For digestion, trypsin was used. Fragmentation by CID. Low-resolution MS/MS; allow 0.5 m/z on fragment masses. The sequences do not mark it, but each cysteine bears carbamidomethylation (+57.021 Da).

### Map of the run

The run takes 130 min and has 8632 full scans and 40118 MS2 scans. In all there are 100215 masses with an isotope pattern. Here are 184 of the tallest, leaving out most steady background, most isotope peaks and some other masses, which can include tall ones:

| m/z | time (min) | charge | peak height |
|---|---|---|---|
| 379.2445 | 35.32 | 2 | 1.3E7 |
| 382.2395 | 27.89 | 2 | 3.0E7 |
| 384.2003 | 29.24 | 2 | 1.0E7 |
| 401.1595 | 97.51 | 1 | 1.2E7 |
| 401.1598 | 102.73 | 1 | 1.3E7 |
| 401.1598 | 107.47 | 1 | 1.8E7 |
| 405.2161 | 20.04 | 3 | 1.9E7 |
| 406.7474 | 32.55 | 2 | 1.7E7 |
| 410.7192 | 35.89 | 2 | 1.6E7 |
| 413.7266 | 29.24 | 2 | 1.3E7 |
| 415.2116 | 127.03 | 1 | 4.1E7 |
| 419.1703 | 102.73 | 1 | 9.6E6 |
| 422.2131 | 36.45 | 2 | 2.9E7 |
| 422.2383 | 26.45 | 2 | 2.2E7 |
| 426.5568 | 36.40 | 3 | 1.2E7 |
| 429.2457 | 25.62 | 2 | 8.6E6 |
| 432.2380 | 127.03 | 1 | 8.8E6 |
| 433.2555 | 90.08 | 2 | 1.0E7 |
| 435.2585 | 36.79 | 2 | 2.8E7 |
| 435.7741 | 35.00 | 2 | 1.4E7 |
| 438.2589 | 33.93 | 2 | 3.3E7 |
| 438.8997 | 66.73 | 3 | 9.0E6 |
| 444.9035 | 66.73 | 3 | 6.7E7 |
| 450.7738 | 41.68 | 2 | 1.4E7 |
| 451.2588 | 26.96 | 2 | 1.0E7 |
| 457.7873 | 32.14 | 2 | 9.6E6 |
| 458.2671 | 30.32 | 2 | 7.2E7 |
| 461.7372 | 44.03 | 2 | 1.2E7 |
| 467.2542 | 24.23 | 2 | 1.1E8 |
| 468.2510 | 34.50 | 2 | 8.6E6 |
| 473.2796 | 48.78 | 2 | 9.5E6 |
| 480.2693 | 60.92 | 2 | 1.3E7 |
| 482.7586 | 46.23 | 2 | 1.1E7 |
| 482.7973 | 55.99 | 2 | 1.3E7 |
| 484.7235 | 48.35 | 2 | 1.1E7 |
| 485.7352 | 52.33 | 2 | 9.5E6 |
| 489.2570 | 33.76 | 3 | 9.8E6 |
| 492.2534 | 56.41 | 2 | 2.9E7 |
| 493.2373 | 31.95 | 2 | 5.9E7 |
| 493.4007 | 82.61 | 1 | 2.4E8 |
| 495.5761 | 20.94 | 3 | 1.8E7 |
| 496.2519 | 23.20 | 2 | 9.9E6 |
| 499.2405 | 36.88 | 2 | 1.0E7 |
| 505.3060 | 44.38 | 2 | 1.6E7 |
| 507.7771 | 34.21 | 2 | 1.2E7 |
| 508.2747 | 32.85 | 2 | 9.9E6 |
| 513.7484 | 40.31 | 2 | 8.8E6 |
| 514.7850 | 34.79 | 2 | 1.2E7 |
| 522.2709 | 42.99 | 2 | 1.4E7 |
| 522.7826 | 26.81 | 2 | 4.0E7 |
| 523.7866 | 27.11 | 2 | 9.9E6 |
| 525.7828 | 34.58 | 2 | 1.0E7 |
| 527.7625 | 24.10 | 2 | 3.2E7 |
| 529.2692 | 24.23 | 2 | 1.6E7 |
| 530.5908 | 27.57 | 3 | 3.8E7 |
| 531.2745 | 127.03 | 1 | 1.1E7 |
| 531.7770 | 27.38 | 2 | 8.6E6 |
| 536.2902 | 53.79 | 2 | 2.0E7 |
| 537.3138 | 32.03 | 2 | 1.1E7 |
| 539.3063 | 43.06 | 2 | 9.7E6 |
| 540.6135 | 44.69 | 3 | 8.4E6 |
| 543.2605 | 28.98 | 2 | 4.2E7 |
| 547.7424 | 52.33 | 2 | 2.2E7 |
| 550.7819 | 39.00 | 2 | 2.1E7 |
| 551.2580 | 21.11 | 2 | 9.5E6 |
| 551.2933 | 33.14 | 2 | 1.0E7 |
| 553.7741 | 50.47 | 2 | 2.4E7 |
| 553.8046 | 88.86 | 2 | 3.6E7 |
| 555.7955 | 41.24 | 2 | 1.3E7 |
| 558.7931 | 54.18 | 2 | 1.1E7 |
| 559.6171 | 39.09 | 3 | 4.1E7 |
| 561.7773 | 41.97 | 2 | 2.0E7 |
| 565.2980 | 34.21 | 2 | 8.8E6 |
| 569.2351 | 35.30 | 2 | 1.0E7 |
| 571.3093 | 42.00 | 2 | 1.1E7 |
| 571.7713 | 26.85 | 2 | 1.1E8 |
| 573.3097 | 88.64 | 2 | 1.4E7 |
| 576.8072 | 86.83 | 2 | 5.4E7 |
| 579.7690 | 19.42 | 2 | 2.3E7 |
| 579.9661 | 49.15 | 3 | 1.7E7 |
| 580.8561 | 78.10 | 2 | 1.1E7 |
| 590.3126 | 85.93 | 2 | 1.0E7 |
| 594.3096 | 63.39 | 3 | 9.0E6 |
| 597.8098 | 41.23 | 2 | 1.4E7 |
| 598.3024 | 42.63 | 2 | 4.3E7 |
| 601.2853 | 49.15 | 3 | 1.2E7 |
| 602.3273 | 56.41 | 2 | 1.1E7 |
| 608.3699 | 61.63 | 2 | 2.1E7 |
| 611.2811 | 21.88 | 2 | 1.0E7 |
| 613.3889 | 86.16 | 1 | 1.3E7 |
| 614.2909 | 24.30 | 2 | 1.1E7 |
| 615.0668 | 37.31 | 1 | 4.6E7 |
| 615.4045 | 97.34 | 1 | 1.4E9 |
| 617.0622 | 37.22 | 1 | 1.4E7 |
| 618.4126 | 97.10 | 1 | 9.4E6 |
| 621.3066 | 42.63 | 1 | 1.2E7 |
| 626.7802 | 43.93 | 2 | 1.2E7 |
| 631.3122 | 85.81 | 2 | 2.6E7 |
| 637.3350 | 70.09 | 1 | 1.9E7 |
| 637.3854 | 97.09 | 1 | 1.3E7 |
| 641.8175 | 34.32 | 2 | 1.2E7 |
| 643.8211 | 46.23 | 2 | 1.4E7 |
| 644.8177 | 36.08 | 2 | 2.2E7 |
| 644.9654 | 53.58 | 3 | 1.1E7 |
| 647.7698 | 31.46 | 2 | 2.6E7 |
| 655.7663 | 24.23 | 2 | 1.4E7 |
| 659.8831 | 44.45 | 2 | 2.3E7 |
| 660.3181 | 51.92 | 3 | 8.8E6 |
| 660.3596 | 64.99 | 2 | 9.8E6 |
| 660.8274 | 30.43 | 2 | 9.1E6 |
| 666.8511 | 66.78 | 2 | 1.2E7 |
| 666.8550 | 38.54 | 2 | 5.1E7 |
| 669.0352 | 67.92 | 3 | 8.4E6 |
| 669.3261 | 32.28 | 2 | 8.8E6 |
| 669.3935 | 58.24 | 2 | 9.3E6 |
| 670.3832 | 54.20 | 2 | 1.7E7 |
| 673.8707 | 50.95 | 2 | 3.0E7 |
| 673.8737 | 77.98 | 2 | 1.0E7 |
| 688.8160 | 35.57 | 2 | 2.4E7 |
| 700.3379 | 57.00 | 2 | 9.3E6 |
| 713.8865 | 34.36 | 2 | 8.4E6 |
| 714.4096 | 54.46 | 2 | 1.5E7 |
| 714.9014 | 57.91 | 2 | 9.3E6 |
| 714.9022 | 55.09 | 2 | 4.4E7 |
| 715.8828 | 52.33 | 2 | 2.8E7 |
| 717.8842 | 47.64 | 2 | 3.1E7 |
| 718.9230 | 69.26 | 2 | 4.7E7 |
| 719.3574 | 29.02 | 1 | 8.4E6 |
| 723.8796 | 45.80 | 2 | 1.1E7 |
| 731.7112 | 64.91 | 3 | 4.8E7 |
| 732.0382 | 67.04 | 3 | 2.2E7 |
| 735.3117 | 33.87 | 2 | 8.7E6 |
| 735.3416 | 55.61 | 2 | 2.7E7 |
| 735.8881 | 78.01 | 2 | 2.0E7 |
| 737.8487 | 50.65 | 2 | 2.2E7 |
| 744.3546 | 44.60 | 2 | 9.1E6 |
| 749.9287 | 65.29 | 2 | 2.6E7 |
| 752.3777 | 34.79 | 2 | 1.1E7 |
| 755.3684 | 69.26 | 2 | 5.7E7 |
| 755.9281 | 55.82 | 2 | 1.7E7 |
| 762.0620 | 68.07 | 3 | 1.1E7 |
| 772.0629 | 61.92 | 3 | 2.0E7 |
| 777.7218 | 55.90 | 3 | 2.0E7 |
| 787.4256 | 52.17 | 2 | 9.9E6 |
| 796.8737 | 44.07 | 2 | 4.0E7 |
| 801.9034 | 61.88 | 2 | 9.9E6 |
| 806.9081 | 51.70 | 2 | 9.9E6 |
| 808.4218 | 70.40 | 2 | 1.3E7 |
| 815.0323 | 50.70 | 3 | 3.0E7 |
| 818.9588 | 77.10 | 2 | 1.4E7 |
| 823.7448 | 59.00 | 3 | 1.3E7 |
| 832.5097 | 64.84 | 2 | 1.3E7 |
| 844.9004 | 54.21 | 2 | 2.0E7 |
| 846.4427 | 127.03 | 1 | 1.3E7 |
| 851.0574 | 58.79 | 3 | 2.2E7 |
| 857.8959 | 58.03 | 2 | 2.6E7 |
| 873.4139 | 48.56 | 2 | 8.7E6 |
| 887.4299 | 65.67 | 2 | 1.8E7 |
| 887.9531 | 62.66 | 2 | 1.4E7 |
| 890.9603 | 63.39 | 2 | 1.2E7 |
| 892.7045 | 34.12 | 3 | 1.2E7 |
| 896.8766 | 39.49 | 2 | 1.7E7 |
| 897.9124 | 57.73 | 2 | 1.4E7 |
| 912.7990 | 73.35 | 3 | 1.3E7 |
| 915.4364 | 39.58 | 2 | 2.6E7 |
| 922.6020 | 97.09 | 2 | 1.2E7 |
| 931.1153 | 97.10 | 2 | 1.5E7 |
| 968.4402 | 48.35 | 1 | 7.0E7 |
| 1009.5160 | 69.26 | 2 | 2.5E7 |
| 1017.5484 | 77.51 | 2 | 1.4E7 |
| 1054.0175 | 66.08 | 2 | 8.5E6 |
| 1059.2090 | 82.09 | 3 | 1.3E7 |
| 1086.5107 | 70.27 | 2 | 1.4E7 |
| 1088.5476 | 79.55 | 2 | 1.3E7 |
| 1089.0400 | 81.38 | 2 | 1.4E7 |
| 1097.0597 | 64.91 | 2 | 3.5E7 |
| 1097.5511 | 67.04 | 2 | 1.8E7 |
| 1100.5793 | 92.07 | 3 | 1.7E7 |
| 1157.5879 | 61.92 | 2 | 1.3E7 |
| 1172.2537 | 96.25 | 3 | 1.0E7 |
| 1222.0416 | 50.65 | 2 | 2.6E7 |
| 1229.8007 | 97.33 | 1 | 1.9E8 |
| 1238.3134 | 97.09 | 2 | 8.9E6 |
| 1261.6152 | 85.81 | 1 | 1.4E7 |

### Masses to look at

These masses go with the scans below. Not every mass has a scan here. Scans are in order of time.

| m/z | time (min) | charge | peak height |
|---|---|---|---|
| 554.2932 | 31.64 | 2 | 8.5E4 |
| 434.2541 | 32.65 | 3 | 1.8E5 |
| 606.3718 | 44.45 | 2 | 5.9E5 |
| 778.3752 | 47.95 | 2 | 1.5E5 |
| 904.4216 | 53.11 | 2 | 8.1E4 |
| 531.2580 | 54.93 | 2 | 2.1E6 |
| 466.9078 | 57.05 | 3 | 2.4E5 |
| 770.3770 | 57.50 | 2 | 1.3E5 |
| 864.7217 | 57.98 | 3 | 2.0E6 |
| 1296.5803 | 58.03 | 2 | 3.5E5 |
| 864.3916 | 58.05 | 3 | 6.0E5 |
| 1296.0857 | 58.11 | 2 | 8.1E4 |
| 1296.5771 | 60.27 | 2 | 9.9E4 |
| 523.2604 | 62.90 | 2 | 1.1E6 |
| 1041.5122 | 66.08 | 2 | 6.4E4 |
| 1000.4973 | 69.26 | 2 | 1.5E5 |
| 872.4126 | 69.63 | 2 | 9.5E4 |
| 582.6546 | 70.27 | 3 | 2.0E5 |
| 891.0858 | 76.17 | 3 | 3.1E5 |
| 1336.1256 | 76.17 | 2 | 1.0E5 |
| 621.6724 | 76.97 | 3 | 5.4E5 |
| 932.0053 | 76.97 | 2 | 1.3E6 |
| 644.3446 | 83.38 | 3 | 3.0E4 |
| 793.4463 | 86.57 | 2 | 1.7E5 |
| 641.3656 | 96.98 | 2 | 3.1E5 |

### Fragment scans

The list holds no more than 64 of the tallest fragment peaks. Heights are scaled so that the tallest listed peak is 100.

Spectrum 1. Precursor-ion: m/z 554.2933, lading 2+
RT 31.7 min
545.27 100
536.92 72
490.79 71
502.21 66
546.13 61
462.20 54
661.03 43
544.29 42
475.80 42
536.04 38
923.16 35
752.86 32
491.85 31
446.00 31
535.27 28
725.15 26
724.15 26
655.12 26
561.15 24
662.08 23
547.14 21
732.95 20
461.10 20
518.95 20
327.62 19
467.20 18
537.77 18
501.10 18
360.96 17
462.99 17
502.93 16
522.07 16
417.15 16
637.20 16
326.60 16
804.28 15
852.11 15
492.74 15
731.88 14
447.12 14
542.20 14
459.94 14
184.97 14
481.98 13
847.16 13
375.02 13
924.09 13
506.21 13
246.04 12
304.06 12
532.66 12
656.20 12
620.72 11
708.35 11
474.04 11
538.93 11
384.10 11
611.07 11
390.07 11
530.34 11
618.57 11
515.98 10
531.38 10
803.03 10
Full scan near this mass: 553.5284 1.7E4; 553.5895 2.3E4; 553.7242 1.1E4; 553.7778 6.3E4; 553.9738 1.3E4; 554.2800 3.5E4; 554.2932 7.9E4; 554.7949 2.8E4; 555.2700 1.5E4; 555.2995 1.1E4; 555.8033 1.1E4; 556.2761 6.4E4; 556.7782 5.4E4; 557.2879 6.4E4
Peptide candidates:
* AIAQYTVDAR (very strong, 99%)
Peaks accounted for: 246.04: y2+; 360.96: y3+; 459.94: y4+; 561.15: y5+; 724.15: y6+; 852.11: y7+; 923.16: y8+; 462.20: y8++; 184.97: b2+; 384.10: b4+; 545.27: precursor-H2O++; 924.09: y8+ isotope

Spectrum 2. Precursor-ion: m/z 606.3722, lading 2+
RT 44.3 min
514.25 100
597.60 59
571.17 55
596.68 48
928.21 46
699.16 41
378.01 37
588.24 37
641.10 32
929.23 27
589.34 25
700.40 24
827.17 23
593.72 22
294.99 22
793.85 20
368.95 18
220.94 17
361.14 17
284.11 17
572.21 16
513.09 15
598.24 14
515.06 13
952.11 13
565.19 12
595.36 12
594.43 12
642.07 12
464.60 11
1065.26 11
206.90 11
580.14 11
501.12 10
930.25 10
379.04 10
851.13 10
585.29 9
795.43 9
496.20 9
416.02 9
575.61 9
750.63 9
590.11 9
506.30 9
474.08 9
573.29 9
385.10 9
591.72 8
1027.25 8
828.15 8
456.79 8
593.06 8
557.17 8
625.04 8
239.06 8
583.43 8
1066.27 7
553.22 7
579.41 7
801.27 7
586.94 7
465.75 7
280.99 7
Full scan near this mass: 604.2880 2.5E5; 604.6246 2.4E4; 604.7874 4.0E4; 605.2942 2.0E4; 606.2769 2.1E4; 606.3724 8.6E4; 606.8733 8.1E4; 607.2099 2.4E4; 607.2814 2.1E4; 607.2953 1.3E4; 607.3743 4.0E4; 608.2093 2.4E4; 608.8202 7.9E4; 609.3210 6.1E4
Peptide candidates:
* ALVTQQPLTLK (very strong, 99%)
Peaks accounted for: 361.14: y3+; 474.08: y4+; 571.17: y5+; 699.16: y6+; 827.17: y7+; 928.21: y8+; 464.60: y8++; 1027.25: y9+; 514.25: y9++; 284.11: b3+; 385.10: b4+; 513.09: b5+; 641.10: b6+; 851.13: b8+; 1065.26: b10+; 553.22: y5-H2O+; 597.60: precursor-H2O++; 572.21: y5+ isotope; 642.07: b6+ isotope; 828.15: y7+ isotope; 929.23: y8+ isotope; 1066.27: b10+ isotope

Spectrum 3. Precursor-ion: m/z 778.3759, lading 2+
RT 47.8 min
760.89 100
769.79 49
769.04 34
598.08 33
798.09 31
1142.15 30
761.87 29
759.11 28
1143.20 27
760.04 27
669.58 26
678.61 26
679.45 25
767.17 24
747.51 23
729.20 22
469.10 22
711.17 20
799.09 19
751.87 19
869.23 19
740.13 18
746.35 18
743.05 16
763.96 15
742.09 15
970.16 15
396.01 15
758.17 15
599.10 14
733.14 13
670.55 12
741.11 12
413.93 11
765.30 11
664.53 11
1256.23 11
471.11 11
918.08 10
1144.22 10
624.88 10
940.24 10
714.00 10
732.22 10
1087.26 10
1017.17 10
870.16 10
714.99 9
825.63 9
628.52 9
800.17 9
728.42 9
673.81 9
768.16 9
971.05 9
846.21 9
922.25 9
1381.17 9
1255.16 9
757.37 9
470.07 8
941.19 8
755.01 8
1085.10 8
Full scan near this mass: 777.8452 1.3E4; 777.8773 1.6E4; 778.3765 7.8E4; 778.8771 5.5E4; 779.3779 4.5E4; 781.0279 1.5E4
Peptide candidates:
* AQTLGDTASLEFM[+15.9949]R (very strong, 99%)
Peaks accounted for: 469.10: y3+; 598.08: y4+; 711.17: y5+; 798.09: y6+; 869.23: y7+; 970.16: y8+; 413.93: b4+; 471.11: b5+; 758.17: b8+; 396.01: b4-H2O+; 740.13: b8-H2O+; 940.24: b10-H2O+; 769.04: precursor-H2O++; 470.07: y3+ isotope; 599.10: y4+ isotope; 799.09: y6+ isotope; 870.16: y7+ isotope; 971.05: y8+ isotope

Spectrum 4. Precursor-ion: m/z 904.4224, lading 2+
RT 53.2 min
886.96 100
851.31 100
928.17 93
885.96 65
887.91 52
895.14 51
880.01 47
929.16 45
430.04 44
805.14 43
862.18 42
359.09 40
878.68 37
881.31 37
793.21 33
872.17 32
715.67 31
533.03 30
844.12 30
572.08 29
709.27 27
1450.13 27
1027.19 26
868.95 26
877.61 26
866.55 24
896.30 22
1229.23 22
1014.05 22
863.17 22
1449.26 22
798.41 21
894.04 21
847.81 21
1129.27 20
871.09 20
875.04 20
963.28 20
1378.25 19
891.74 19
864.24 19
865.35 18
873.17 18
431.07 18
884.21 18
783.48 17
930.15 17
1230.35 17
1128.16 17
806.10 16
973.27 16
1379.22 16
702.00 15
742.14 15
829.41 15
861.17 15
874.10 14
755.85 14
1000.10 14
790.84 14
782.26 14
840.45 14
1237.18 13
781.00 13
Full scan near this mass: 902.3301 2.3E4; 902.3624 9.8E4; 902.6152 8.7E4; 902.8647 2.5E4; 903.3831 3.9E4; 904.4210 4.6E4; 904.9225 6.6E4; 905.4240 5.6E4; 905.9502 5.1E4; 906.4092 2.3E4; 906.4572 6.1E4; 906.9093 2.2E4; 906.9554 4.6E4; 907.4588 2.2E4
Peptide candidates:
* DGSGDFTTVGEAVAAAPDK (very strong, 99%)
Peaks accounted for: 359.09: y3+; 430.04: y4+; 572.08: y6+; 742.14: y8+; 871.09: y9+; 928.17: y10+; 1027.19: y11+; 1128.16: y12+; 1229.23: y13+; 781.00: b8+; 880.01: b9+; 1378.25: b15+; 1449.26: b16+; 862.18: b9-H2O+; 895.14: precursor-H2O++; 431.07: y4+ isotope; 863.17: b9-H2O+ isotope; 929.16: y10+ isotope; 1230.35: y13+ isotope; 1379.22: b15+ isotope

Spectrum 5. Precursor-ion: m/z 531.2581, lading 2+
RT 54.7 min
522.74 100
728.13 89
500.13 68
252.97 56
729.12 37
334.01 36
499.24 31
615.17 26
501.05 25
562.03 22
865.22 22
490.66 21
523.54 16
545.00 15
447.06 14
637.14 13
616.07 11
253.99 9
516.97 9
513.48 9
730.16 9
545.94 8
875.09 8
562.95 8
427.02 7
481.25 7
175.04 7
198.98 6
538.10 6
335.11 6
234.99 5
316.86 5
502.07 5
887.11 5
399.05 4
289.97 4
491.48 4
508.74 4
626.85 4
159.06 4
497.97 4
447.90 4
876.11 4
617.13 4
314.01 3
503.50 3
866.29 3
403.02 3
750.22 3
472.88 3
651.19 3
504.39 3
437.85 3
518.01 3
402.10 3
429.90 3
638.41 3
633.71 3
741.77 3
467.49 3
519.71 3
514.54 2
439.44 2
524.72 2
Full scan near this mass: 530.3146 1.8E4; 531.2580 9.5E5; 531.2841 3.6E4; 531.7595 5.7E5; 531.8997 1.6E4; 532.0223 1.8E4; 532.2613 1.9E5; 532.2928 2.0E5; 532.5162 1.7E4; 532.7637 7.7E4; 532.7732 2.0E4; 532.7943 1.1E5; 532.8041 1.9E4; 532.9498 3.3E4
Peptide candidates:
* WM[+15.9949]LDPLDR (very strong, 99%)
Peaks accounted for: 175.04: y1+; 289.97: y2+; 403.02: y3+; 500.13: y4+; 615.17: y5+; 728.13: y6+; 334.01: b2+; 447.06: b3+; 562.03: b4+; 447.90: b3+ isotope; 501.05: y4+ isotope; 562.95: b4+ isotope; 616.07: y5+ isotope; 729.12: y6+ isotope

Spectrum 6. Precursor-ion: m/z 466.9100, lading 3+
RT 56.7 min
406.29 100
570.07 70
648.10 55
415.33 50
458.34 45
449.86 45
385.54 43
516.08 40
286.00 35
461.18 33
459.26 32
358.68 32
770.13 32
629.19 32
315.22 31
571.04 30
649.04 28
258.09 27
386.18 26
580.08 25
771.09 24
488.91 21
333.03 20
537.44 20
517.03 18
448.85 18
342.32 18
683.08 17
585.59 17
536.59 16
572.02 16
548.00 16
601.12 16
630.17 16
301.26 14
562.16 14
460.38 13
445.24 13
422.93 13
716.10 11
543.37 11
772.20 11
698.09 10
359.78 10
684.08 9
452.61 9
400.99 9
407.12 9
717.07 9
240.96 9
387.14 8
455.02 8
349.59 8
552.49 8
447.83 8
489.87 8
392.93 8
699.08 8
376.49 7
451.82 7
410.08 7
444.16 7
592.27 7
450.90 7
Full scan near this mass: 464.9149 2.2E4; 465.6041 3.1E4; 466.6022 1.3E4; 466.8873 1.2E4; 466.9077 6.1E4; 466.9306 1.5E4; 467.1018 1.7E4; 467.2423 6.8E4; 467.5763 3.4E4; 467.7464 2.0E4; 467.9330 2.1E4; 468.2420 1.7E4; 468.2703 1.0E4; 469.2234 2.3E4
Peptide candidates:
* RPDFISIFM[+15.9949]EK (moderate, 80%)
* another sequence or form (very weak, 20%)
Peaks accounted for: 422.93: y3+; 570.07: y4+; 683.08: y5+; 342.32: y5++; 770.13: y6+; 385.54: y6++; 629.19: b5+; 315.22: b5++; 716.10: b6+; 358.68: b6++; 415.33: b7++; 488.91: b8++; 562.16: b9++; 376.49: y6-H2O++; 516.08: b4+ or y8++; 571.04: y4+ isotope; 630.17: b5+ isotope; 684.08: y5+ isotope

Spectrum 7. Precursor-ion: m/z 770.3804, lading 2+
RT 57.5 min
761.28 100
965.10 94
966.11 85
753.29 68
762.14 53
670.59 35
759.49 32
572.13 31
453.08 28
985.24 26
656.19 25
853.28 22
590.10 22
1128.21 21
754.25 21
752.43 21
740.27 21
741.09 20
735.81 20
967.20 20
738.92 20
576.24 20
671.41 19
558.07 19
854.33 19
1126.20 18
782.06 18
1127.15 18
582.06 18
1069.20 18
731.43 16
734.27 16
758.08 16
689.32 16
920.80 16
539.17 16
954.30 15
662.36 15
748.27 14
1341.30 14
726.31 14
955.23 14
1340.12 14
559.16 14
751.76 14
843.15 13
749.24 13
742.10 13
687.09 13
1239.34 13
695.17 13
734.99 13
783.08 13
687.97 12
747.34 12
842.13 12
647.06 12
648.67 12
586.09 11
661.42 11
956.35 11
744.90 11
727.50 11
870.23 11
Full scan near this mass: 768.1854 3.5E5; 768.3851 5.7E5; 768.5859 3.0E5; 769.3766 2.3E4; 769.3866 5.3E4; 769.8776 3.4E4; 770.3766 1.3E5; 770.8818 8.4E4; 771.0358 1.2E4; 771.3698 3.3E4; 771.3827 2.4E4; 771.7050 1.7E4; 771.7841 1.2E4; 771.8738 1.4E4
Relative to scan 3, the neutral mass is about 15.99 Da lighter. Moved by the same mass: scan 3's y5+ to 695.17, y7+ to 853.28, y8+ to 954.30.
Peptide candidates:
* AQTLGDTASLEFMR (very strong, 99%)
Peaks accounted for: 695.17: y5+; 853.28: y7+; 954.30: y8+; 670.59: y12++; 734.99: y13++; 586.09: b6+; 740.27: b8-H2O+; 453.08: y3+ or b5-H2O+; 761.28: precursor-H2O++

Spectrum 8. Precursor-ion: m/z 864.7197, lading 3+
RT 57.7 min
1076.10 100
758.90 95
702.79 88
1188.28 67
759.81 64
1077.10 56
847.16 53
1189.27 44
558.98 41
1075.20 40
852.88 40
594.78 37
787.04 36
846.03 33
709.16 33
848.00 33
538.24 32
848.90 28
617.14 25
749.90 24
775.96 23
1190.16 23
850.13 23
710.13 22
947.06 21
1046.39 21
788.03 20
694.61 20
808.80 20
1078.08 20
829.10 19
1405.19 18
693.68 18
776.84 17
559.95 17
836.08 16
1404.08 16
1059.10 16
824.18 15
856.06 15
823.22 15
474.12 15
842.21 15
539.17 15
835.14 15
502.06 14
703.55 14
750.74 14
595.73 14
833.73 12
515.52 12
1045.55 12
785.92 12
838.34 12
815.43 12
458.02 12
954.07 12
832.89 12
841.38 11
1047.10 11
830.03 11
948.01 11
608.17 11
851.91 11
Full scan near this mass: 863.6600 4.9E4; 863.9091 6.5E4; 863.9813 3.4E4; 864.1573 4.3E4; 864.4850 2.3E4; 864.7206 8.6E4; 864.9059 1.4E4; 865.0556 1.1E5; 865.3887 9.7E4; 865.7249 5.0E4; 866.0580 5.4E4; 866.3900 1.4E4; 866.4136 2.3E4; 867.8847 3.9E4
Peptide candidates:
* VPGYGLCTNIIN[+0.9840]GGVECGGNGPDDR (weak, 60%)
* VPGYGLCTNIINGGVECGGN[+0.9840]GPDDR (very weak, 20%)
* another sequence or form (very weak, 20%)
The fragments leave the site open.
Fragments explained for the first candidate: 502.06: y4+; 558.98: y5+; 787.04: y8+; 947.06: y9+; 1076.10: y10+; 702.79: y14++; 1075.20: b10+; 1188.28: b11+; 709.16: b14++; 823.22: b16++; 1059.10: y10-NH3+; 693.68: y14-H2O++; 474.12: y9++ or b5+; 758.90: b15++ or y15++; 559.95: y5+ isotope; 788.03: y8+ isotope; 948.01: y9+ isotope; 1077.10: y10+ isotope; 1189.27: b11+ isotope

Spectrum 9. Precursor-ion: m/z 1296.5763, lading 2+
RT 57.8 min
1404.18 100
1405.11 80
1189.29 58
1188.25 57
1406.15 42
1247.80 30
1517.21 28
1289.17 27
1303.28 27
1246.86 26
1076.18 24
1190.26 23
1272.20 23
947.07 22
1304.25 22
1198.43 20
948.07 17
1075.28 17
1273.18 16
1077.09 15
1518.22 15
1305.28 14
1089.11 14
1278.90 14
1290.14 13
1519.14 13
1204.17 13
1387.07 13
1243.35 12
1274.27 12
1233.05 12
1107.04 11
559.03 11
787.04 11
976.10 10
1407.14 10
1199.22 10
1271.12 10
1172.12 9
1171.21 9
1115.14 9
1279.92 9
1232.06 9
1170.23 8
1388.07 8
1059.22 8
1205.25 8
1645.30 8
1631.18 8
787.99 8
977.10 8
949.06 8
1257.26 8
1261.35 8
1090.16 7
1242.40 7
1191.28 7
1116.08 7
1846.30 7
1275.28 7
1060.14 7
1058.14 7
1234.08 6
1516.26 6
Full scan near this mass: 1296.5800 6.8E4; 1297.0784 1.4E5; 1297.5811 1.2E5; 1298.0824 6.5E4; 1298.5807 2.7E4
Peptide candidates:
* VPGYGLCTNIINGGVECGGN[+0.9840]GPDDR (weak, 45%)
* VPGYGLCTNIIN[+0.9840]GGVECGGNGPDDR (weak, 45%)
The fragments leave the site open.
Fragments explained for the first candidate: 1233.05: y12+; 1404.18: y14+; 1517.21: y15+; 1198.43: y23++; 1246.86: y24++; 1075.28: b10+; 1188.25: b11+; 1059.22: y10-H2O+; 1272.20: y13-H2O+; 1189.29: y23-H2O++; 1058.14: b10-NH3+; 1170.23: b11-H2O+; 1171.21: b11-NH3+; 559.03: y5+ or a6+; 1234.08: y12+ isotope; 1273.18: y13-H2O+ isotope; 1405.11: y14+ isotope; 1518.22: y15+ isotope

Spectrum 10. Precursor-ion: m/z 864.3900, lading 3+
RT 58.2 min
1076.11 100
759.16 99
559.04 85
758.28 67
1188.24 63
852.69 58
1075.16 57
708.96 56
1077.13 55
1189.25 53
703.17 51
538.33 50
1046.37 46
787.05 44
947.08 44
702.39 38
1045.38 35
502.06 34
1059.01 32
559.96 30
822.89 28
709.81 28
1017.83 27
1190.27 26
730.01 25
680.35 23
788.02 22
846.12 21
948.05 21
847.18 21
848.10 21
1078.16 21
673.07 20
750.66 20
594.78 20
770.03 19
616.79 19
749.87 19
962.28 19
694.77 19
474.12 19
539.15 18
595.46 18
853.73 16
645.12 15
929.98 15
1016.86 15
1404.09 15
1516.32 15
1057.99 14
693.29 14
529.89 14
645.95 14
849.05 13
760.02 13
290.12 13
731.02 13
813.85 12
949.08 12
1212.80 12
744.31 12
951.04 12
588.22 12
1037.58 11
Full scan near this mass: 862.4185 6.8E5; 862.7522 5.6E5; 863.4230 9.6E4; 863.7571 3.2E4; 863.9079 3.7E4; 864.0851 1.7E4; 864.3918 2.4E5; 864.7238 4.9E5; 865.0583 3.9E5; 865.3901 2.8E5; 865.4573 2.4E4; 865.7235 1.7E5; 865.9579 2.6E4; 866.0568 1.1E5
Peptide candidates:
* VPGYGLCTNIINGGVECGGNGPDDR (very strong, 99%)
Peaks accounted for: 502.06: y4+; 559.04: y5+; 673.07: y6+; 730.01: y7+; 787.05: y8+; 947.08: y9+; 1076.11: y10+; 588.22: y11++; 616.79: y12++; 645.12: y13++; 702.39: y14++; 1516.32: y15+; 759.16: y15++; 1059.01: y20++; 962.28: b9+; 1075.16: b10+; 1188.24: b11+; 680.35: b13++; 708.96: b14++; 758.28: b15++; 822.89: b16++; 1016.86: b20++; 1045.38: b21++; 770.03: y8-NH3+; 929.98: y9-NH3+; 813.85: b16-H2O++; 474.12: y9++ or b5+; 559.96: y5+ isotope; 731.02: y7+ isotope; 788.02: y8+ isotope; 948.05: y9+ isotope; 1077.13: y10+ isotope; 1189.25: b11+ isotope

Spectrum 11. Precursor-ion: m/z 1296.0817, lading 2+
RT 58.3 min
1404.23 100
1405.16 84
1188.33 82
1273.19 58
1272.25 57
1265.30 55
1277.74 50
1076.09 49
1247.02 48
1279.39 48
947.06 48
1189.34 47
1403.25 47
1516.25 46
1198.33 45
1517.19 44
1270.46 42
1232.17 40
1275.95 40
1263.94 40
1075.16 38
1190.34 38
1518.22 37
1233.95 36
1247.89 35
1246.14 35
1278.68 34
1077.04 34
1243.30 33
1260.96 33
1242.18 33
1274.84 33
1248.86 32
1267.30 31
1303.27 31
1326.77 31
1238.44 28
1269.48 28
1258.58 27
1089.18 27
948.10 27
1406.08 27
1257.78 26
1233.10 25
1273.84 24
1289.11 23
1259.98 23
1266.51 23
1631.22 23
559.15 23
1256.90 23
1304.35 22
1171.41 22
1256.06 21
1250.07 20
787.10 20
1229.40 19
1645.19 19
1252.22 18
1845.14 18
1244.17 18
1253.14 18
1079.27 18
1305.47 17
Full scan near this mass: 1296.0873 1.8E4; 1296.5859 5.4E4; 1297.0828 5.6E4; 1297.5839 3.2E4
Same neutral mass as scan 10, in a different charge state and at about the same time. Shared peaks include that scan's b10+, b11+, y8+, y9+, y10+ and y15+.
Peptide candidates:
* VPGYGLCTNIINGGVECGGNGPDDR (strong, 90%)
Peaks accounted for: 787.10: y8+; 947.06: y9+; 1076.09: y10+; 1232.17: y12+; 1289.11: y13+; 1403.25: y14+; 1516.25: y15+; 1075.16: b10+; 1188.33: b11+; 1171.41: b11-NH3+; 559.15: y5+ or a6+; 948.10: y9+ isotope; 1077.04: y10+ isotope; 1189.34: b11+ isotope; 1233.10: y12+ isotope; 1517.19: y15+ isotope

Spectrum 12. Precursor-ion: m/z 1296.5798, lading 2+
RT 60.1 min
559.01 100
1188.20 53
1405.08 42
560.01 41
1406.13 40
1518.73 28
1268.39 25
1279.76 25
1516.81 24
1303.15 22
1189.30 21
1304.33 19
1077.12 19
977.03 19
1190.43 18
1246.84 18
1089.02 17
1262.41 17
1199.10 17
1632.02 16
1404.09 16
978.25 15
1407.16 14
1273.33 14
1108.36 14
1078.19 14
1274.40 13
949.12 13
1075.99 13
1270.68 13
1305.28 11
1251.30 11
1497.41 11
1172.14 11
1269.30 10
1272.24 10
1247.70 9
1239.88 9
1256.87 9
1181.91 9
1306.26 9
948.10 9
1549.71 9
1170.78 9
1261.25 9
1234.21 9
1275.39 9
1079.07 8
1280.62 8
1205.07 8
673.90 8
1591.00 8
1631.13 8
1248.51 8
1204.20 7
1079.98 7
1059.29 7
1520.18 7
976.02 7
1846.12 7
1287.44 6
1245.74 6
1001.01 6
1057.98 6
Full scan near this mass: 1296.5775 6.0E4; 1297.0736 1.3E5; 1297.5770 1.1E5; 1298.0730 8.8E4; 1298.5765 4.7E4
Peptide candidates:
* VPGYGLCTNIINGGVECGGN[+0.9840]GPDDR (very weak, 35%)
* another sequence or form (moderate, 65%)
Peaks accounted for: 559.01: y5+; 673.90: y6+; 948.10: y9+; 1077.12: y10+; 1404.09: y14+; 1246.84: y24++; 1188.20: b11+; 1059.29: y10-H2O+; 1272.24: y13-H2O+; 1273.33: y13-NH3+; 1497.41: b15-H2O+; 1287.44: precursor-H2O++; 560.01: y5+ isotope; 1078.19: y10+ isotope; 1189.30: b11+ isotope; 1274.40: y13-NH3+ isotope

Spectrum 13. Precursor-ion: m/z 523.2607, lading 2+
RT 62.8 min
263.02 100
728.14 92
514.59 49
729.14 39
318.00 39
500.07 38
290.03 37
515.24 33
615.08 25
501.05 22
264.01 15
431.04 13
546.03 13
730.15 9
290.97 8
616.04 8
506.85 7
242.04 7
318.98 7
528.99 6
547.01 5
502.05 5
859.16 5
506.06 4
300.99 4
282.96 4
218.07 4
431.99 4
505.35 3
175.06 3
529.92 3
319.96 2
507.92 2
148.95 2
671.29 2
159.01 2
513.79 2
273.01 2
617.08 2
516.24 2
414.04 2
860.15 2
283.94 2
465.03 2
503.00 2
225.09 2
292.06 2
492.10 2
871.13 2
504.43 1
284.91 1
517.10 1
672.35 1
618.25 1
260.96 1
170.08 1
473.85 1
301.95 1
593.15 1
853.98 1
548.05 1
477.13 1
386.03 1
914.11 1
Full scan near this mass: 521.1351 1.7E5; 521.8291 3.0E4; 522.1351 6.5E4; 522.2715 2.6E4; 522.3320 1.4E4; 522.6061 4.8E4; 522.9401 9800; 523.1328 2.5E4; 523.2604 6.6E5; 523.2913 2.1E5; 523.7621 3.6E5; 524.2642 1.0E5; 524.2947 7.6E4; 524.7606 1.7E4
Compared with scan 5, the neutral mass is about 15.99 Da lighter. The peaks in common include that scan's y1+, y4+, y5+ and y6+. Moved by the same mass: that scan's b2+ to 318.00, b3+ to 431.04, b4+ to 546.03.
Peptide candidates:
* WMLDPLDR (very strong, 99%)
Peaks accounted for: 175.06: y1+; 500.07: y4+; 615.08: y5+; 728.14: y6+; 859.16: y7+; 318.00: b2+; 431.04: b3+; 546.03: b4+; 290.03: y2+ or a2+; 515.24: precursor-NH3++; 431.99: b3+ isotope; 547.01: b4+ isotope; 616.04: y5+ isotope; 729.14: y6+ isotope; 860.15: y7+ isotope

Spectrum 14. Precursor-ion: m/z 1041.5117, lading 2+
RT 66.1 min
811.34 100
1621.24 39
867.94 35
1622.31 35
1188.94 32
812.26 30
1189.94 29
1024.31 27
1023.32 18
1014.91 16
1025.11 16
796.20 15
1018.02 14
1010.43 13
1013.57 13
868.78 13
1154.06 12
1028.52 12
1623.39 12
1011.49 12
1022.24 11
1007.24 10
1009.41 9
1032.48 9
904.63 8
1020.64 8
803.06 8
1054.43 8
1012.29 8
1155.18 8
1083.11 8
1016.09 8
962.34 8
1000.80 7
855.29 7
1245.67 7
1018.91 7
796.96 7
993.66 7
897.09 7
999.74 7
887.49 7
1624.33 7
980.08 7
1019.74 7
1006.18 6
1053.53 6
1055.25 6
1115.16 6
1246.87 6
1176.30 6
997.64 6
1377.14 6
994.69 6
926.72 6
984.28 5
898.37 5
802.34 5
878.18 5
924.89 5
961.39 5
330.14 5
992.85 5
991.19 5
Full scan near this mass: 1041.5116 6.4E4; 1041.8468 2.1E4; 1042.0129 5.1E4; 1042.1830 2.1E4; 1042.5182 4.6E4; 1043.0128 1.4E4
Peptide candidates:
* FSLLPNQQAADEELSTYR (moderate, 80%)
* another sequence or form (very weak, 20%)
Peaks accounted for: 811.34: y14++; 867.94: y15++; 999.74: b9+; 330.14: b3-H2O+; 1053.53: b10-NH3+; 1032.48: precursor-H2O++

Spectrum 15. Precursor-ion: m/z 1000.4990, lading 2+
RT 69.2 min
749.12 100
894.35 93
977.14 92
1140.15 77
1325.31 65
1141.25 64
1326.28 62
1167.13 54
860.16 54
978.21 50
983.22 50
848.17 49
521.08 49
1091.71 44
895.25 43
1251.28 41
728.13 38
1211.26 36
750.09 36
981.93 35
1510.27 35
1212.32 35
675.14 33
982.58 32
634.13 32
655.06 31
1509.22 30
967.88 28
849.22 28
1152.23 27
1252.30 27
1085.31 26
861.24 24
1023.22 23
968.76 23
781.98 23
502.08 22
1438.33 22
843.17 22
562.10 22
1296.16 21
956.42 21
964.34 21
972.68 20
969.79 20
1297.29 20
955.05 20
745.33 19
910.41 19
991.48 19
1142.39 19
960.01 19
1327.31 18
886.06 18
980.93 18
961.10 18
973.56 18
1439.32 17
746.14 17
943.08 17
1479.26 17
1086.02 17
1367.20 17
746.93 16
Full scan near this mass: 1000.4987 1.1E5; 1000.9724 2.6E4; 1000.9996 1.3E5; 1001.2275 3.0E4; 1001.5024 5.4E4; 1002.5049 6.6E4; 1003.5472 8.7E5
Peptide candidates:
* VIFSDINAYEVDLGTESK (very strong, 99%)
Peaks accounted for: 521.08: y5+; 634.13: y6+; 749.12: y7+; 848.17: y8+; 977.14: y9+; 1140.15: y10+; 1211.26: y11+; 1325.31: y12+; 1438.33: y13+; 894.35: y16++; 562.10: b5+; 675.14: b6+; 860.16: b8+; 1023.22: b9+; 1152.23: b10+; 1251.28: b11+; 843.17: b8-NH3+; 991.48: precursor-H2O++; 750.09: y7+ isotope; 849.22: y8+ isotope; 861.24: b8+ isotope; 978.21: y9+ isotope; 1141.25: y10+ isotope; 1212.32: y11+ isotope; 1252.30: b11+ isotope; 1326.28: y12+ isotope; 1439.32: y13+ isotope

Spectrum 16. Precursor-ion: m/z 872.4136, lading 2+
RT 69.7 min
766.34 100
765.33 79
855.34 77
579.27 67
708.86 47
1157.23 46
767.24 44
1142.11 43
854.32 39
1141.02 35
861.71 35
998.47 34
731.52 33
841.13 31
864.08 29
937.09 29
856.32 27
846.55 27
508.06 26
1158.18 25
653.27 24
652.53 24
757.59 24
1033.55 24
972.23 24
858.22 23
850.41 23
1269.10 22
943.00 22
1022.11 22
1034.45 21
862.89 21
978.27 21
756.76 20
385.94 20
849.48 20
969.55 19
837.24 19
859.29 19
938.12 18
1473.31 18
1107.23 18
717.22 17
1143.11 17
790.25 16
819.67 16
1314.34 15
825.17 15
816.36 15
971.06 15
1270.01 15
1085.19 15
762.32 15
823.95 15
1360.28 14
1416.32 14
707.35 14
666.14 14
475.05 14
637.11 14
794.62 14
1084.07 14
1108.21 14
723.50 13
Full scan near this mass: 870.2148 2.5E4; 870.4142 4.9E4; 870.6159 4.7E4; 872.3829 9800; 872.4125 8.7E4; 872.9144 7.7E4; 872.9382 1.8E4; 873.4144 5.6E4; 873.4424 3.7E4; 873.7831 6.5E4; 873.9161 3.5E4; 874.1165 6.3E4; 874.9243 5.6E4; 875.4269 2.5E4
Peptide candidates:
* TILFQGFNWESCNK (very strong, 99%)
Peaks accounted for: 508.06: y4+; 637.11: y5+; 937.09: y7+; 1084.07: y8+; 1141.02: y9+; 1269.10: y10+; 1416.32: y11+; 708.86: y11++; 765.33: y12++; 475.05: b4+; 1107.23: b9+; 790.25: b7-NH3+; 938.12: y7+ isotope; 1108.21: b9+ isotope; 1270.01: y10+ isotope

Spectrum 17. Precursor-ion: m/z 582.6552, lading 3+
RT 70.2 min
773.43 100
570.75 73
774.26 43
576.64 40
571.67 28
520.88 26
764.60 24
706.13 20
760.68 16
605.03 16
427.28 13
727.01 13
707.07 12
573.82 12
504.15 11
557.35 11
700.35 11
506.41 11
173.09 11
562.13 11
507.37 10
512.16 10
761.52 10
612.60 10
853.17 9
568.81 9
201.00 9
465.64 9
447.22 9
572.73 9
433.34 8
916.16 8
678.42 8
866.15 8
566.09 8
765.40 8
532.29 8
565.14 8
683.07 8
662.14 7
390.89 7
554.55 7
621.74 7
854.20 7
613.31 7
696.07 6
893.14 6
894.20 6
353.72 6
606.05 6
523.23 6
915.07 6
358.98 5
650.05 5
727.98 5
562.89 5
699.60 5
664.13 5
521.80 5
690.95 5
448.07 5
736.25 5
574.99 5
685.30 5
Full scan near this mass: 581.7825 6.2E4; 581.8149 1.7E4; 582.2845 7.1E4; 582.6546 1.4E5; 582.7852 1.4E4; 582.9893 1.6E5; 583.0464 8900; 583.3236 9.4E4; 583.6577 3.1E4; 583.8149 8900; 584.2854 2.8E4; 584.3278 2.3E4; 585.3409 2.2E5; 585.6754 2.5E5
Peptide candidates:
* SLFVHVPLFTTIDEK (very strong, 99%)
Peaks accounted for: 390.89: y3+; 504.15: y4+; 605.03: y5+; 706.13: y6+; 853.17: y7+; 427.28: y7++; 532.29: y9++; 699.60: y12++; 773.43: y13++; 201.00: b2+; 683.07: b6+; 520.88: b9++; 621.74: b11++; 678.42: b12++; 566.09: b5-H2O+; 562.13: b10-H2O++; 447.22: b8++ or b4+; 576.64: precursor-H2O+++; 606.05: y5+ isotope; 707.07: y6+ isotope

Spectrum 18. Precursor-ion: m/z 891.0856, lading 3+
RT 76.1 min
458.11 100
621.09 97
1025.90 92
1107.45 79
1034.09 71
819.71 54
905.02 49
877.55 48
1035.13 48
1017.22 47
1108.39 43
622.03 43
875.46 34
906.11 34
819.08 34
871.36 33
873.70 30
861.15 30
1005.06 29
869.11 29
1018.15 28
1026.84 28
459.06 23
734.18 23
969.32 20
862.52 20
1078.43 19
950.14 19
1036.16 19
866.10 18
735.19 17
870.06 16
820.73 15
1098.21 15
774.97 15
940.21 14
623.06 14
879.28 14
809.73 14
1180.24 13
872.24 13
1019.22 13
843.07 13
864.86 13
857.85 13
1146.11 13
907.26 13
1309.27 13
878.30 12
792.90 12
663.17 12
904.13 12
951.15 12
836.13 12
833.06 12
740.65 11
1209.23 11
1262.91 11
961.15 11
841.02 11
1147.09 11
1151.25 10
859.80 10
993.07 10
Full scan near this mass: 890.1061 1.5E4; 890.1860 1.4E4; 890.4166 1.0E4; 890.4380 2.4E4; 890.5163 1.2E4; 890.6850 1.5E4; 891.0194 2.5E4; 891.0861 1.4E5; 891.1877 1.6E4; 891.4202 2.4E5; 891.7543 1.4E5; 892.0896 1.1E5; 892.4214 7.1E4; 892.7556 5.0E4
Peptide candidates:
* GDQTNFEIEPSFGVEASELYPDVK (strong, 90%)
Peaks accounted for: 458.11: y4+; 621.09: y5+; 734.18: y6+; 819.71: y15++; 940.21: y17++; 1005.06: y18++; 1078.43: y19++; 663.17: b6+; 861.15: b16++; 905.02: b17++; 969.32: b18++; 1025.90: b19++; 1107.45: b20++; 1262.91: b23++; 1017.22: b9-NH3+ or b19-H2O++; 459.06: y4+ isotope; 622.03: y5+ isotope

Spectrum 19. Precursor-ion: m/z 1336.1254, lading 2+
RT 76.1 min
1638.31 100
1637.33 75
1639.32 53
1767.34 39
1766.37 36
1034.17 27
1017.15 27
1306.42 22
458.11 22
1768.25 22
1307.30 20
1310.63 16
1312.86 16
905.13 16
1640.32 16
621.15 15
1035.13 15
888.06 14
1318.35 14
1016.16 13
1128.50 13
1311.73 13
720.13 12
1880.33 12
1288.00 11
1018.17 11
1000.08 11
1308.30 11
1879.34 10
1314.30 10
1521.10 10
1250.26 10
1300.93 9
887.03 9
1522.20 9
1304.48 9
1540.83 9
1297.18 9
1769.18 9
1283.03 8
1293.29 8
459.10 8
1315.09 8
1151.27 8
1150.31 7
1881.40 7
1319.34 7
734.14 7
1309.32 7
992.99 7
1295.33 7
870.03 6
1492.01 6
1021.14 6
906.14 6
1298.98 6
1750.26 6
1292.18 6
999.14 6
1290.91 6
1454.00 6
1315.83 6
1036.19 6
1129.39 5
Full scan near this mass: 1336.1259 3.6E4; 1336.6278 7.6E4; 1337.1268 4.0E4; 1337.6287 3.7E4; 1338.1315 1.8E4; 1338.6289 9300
Same neutral mass as scan 18, in a different charge state and at about the same time. Recurring here: that scan's y4+, y5+ and y6+.
Peptide candidates:
* GDQTNFEIEPSFGVEASELYPDVK (very strong, 99%)
Peaks accounted for: 458.11: y4+; 621.15: y5+; 734.14: y6+; 1021.14: y9+; 1150.31: y10+; 1306.42: y12+; 1637.33: y15+; 1766.37: y16+; 1250.26: y22++; 905.13: b8+; 1034.17: b9+; 887.03: b8-H2O+; 888.06: b8-NH3+; 1016.16: b9-H2O+; 1017.15: b9-NH3+; 459.10: y4+ isotope; 906.14: b8+ isotope; 1018.17: b9-NH3+ isotope; 1035.13: b9+ isotope; 1307.30: y12+ isotope; 1767.34: y16+ isotope

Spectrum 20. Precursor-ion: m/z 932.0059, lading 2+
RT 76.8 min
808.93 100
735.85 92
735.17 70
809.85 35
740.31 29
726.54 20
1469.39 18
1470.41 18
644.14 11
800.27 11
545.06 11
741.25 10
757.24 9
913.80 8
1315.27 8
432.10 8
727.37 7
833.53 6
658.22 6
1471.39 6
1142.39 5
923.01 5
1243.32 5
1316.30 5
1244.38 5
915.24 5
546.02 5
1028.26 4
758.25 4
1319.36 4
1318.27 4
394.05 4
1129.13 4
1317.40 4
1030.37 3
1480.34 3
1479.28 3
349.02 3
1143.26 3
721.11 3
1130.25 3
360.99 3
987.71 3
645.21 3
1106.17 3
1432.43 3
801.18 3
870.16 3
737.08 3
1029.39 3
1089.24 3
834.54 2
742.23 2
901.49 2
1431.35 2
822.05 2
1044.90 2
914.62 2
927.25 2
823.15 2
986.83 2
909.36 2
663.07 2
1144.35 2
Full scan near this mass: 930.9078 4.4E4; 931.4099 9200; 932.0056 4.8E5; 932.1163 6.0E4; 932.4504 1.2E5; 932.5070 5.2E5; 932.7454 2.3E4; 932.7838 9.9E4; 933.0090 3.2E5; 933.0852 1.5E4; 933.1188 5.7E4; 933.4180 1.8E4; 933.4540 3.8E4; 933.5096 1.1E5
Peptide candidates:
* FVFPETNTGIIVLAEGR (very strong, 99%)
Peaks accounted for: 360.99: y3+; 432.10: y4+; 545.06: y5+; 644.14: y6+; 757.24: y7+; 927.25: y9+; 1142.39: y11+; 1469.39: y14+; 735.85: y14++; 808.93: y15++; 394.05: b3+; 721.11: b6+; 740.31: y7-NH3+; 909.36: y9-H2O+; 1089.24: b10-NH3+; 800.27: y15-H2O++ or y15-NH3++; 546.02: y5+ isotope; 645.21: y6+ isotope; 741.25: y7-NH3+ isotope; 758.25: y7+ isotope; 1143.26: y11+ isotope; 1470.41: y14+ isotope

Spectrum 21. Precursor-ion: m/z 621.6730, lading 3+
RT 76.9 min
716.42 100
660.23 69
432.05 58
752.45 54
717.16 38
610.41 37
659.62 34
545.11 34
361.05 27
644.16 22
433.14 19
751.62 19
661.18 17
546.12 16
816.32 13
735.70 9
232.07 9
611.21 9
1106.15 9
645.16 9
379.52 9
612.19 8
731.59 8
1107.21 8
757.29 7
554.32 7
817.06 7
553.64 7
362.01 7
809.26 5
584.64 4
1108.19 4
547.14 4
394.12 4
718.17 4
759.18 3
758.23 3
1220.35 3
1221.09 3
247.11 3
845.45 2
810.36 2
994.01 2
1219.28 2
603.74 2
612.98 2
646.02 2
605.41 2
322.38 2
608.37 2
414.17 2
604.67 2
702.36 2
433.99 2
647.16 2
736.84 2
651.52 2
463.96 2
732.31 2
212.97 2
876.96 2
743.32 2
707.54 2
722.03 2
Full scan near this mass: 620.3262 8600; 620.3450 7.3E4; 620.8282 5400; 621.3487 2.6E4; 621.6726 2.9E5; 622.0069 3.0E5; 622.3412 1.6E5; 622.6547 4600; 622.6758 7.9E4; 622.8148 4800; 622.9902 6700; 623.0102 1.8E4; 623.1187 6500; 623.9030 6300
The same neutral mass as scan 20, in a different charge state and at about the same time. Recurring here: scan 20's b3+, y3+, y4+, y5+, y6+, y7+ and y14++.
Peptide candidates:
* FVFPETNTGIIVLAEGR (very strong, 99%)
Peaks accounted for: 232.07: y2+; 361.05: y3+; 432.05: y4+; 545.11: y5+; 644.16: y6+; 757.29: y7+; 379.52: y7++; 735.70: y14++; 247.11: b2+; 394.12: b3+; 553.64: b10++; 610.41: b11++; 660.23: b12++; 716.42: b13++; 751.62: b14++; 816.32: b15++; 362.01: y3+ isotope; 433.14: y4+ isotope; 546.12: y5+ isotope; 645.16: y6+ isotope; 758.23: y7+ isotope

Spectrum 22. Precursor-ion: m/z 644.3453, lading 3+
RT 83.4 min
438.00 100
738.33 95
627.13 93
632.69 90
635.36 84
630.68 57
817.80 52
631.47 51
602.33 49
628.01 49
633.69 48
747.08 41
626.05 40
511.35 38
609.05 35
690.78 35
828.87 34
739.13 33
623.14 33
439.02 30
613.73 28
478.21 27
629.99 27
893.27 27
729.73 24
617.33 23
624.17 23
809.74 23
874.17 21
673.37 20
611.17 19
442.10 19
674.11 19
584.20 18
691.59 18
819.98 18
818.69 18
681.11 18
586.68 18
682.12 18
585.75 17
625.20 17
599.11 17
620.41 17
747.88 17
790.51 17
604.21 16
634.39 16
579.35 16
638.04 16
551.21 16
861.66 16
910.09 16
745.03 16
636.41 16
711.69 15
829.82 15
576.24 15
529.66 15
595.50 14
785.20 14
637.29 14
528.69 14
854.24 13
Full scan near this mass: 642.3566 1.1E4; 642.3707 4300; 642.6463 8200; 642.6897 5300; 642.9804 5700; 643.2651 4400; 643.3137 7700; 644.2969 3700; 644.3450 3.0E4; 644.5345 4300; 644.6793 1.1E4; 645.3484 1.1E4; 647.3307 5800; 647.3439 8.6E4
Peptide candidates:
* QYLSGVILFEETLYQK (very weak, 35%)
* another sequence or form (moderate, 65%)
Peaks accounted for: 551.21: y4+; 585.75: y9++; 511.35: b9++; 690.78: b12++; 828.87: b14++; 438.00: b8++ or y3+

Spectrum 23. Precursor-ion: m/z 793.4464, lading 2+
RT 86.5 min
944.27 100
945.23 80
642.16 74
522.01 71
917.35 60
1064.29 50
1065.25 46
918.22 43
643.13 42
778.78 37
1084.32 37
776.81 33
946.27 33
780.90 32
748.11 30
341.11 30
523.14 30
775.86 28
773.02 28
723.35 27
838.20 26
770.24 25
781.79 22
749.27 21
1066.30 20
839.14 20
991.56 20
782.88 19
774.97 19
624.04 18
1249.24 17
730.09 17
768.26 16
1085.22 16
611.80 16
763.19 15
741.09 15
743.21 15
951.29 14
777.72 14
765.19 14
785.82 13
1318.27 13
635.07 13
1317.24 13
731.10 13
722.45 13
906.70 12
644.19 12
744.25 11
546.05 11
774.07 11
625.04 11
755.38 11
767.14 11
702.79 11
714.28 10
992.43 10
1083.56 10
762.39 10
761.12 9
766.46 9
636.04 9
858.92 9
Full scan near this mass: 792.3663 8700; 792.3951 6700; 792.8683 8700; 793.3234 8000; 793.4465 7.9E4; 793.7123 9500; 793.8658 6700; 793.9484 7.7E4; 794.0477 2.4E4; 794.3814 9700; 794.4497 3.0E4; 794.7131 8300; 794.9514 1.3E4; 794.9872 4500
Peptide candidates:
* GLGVDTVPVLIGPVSY (very weak, 30%)
* another sequence or form (moderate, 70%)
Peaks accounted for: 522.01: y5+; 635.07: y6+; 748.11: y7+; 944.27: y9+; 642.16: b7+; 838.20: b9+; 951.29: b10+; 1064.29: b11+; 624.04: b7-H2O+; 523.14: y5+ isotope

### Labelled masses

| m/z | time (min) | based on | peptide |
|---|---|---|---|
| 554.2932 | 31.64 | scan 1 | AIAQYTVDAR |
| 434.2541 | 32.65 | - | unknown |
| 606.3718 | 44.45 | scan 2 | ALVTQQPLTLK |
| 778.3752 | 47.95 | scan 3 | AQTLGDTASLEFM[+15.9949]R |
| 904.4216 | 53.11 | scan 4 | DGSGDFTTVGEAVAAAPDK |
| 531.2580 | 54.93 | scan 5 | WM[+15.9949]LDPLDR |
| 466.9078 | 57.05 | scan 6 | RPDFISIFM[+15.9949]EK (uncertain) |
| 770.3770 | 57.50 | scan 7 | AQTLGDTASLEFMR |
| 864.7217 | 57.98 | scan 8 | VPGYGLCTNIIN[+0.9840]GGVECGGNGPDDR (uncertain) |
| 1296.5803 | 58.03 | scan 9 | VPGYGLCTNIINGGVECGGN[+0.9840]GPDDR (site uncertain) |
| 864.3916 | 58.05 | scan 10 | VPGYGLCTNIINGGVECGGNGPDDR |
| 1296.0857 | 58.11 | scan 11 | VPGYGLCTNIINGGVECGGNGPDDR |
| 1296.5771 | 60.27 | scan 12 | VPGYGLCTNIINGGVECGGN[+0.9840]GPDDR (only a guess) |
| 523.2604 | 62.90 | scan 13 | WMLDPLDR |
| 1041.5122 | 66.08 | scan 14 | FSLLPNQQAADEELSTYR (uncertain) |
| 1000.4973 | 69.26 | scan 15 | VIFSDINAYEVDLGTESK |
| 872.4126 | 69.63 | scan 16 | TILFQGFNWESCNK |
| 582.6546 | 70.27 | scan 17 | SLFVHVPLFTTIDEK |
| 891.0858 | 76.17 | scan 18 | GDQTNFEIEPSFGVEASELYPDVK |
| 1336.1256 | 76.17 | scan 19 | GDQTNFEIEPSFGVEASELYPDVK |
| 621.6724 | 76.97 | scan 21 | FVFPETNTGIIVLAEGR |
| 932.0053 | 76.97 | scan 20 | FVFPETNTGIIVLAEGR |
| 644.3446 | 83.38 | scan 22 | QYLSGVILFEETLYQK (only a guess) |
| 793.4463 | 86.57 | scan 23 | GLGVDTVPVLIGPVSY (only a guess) |
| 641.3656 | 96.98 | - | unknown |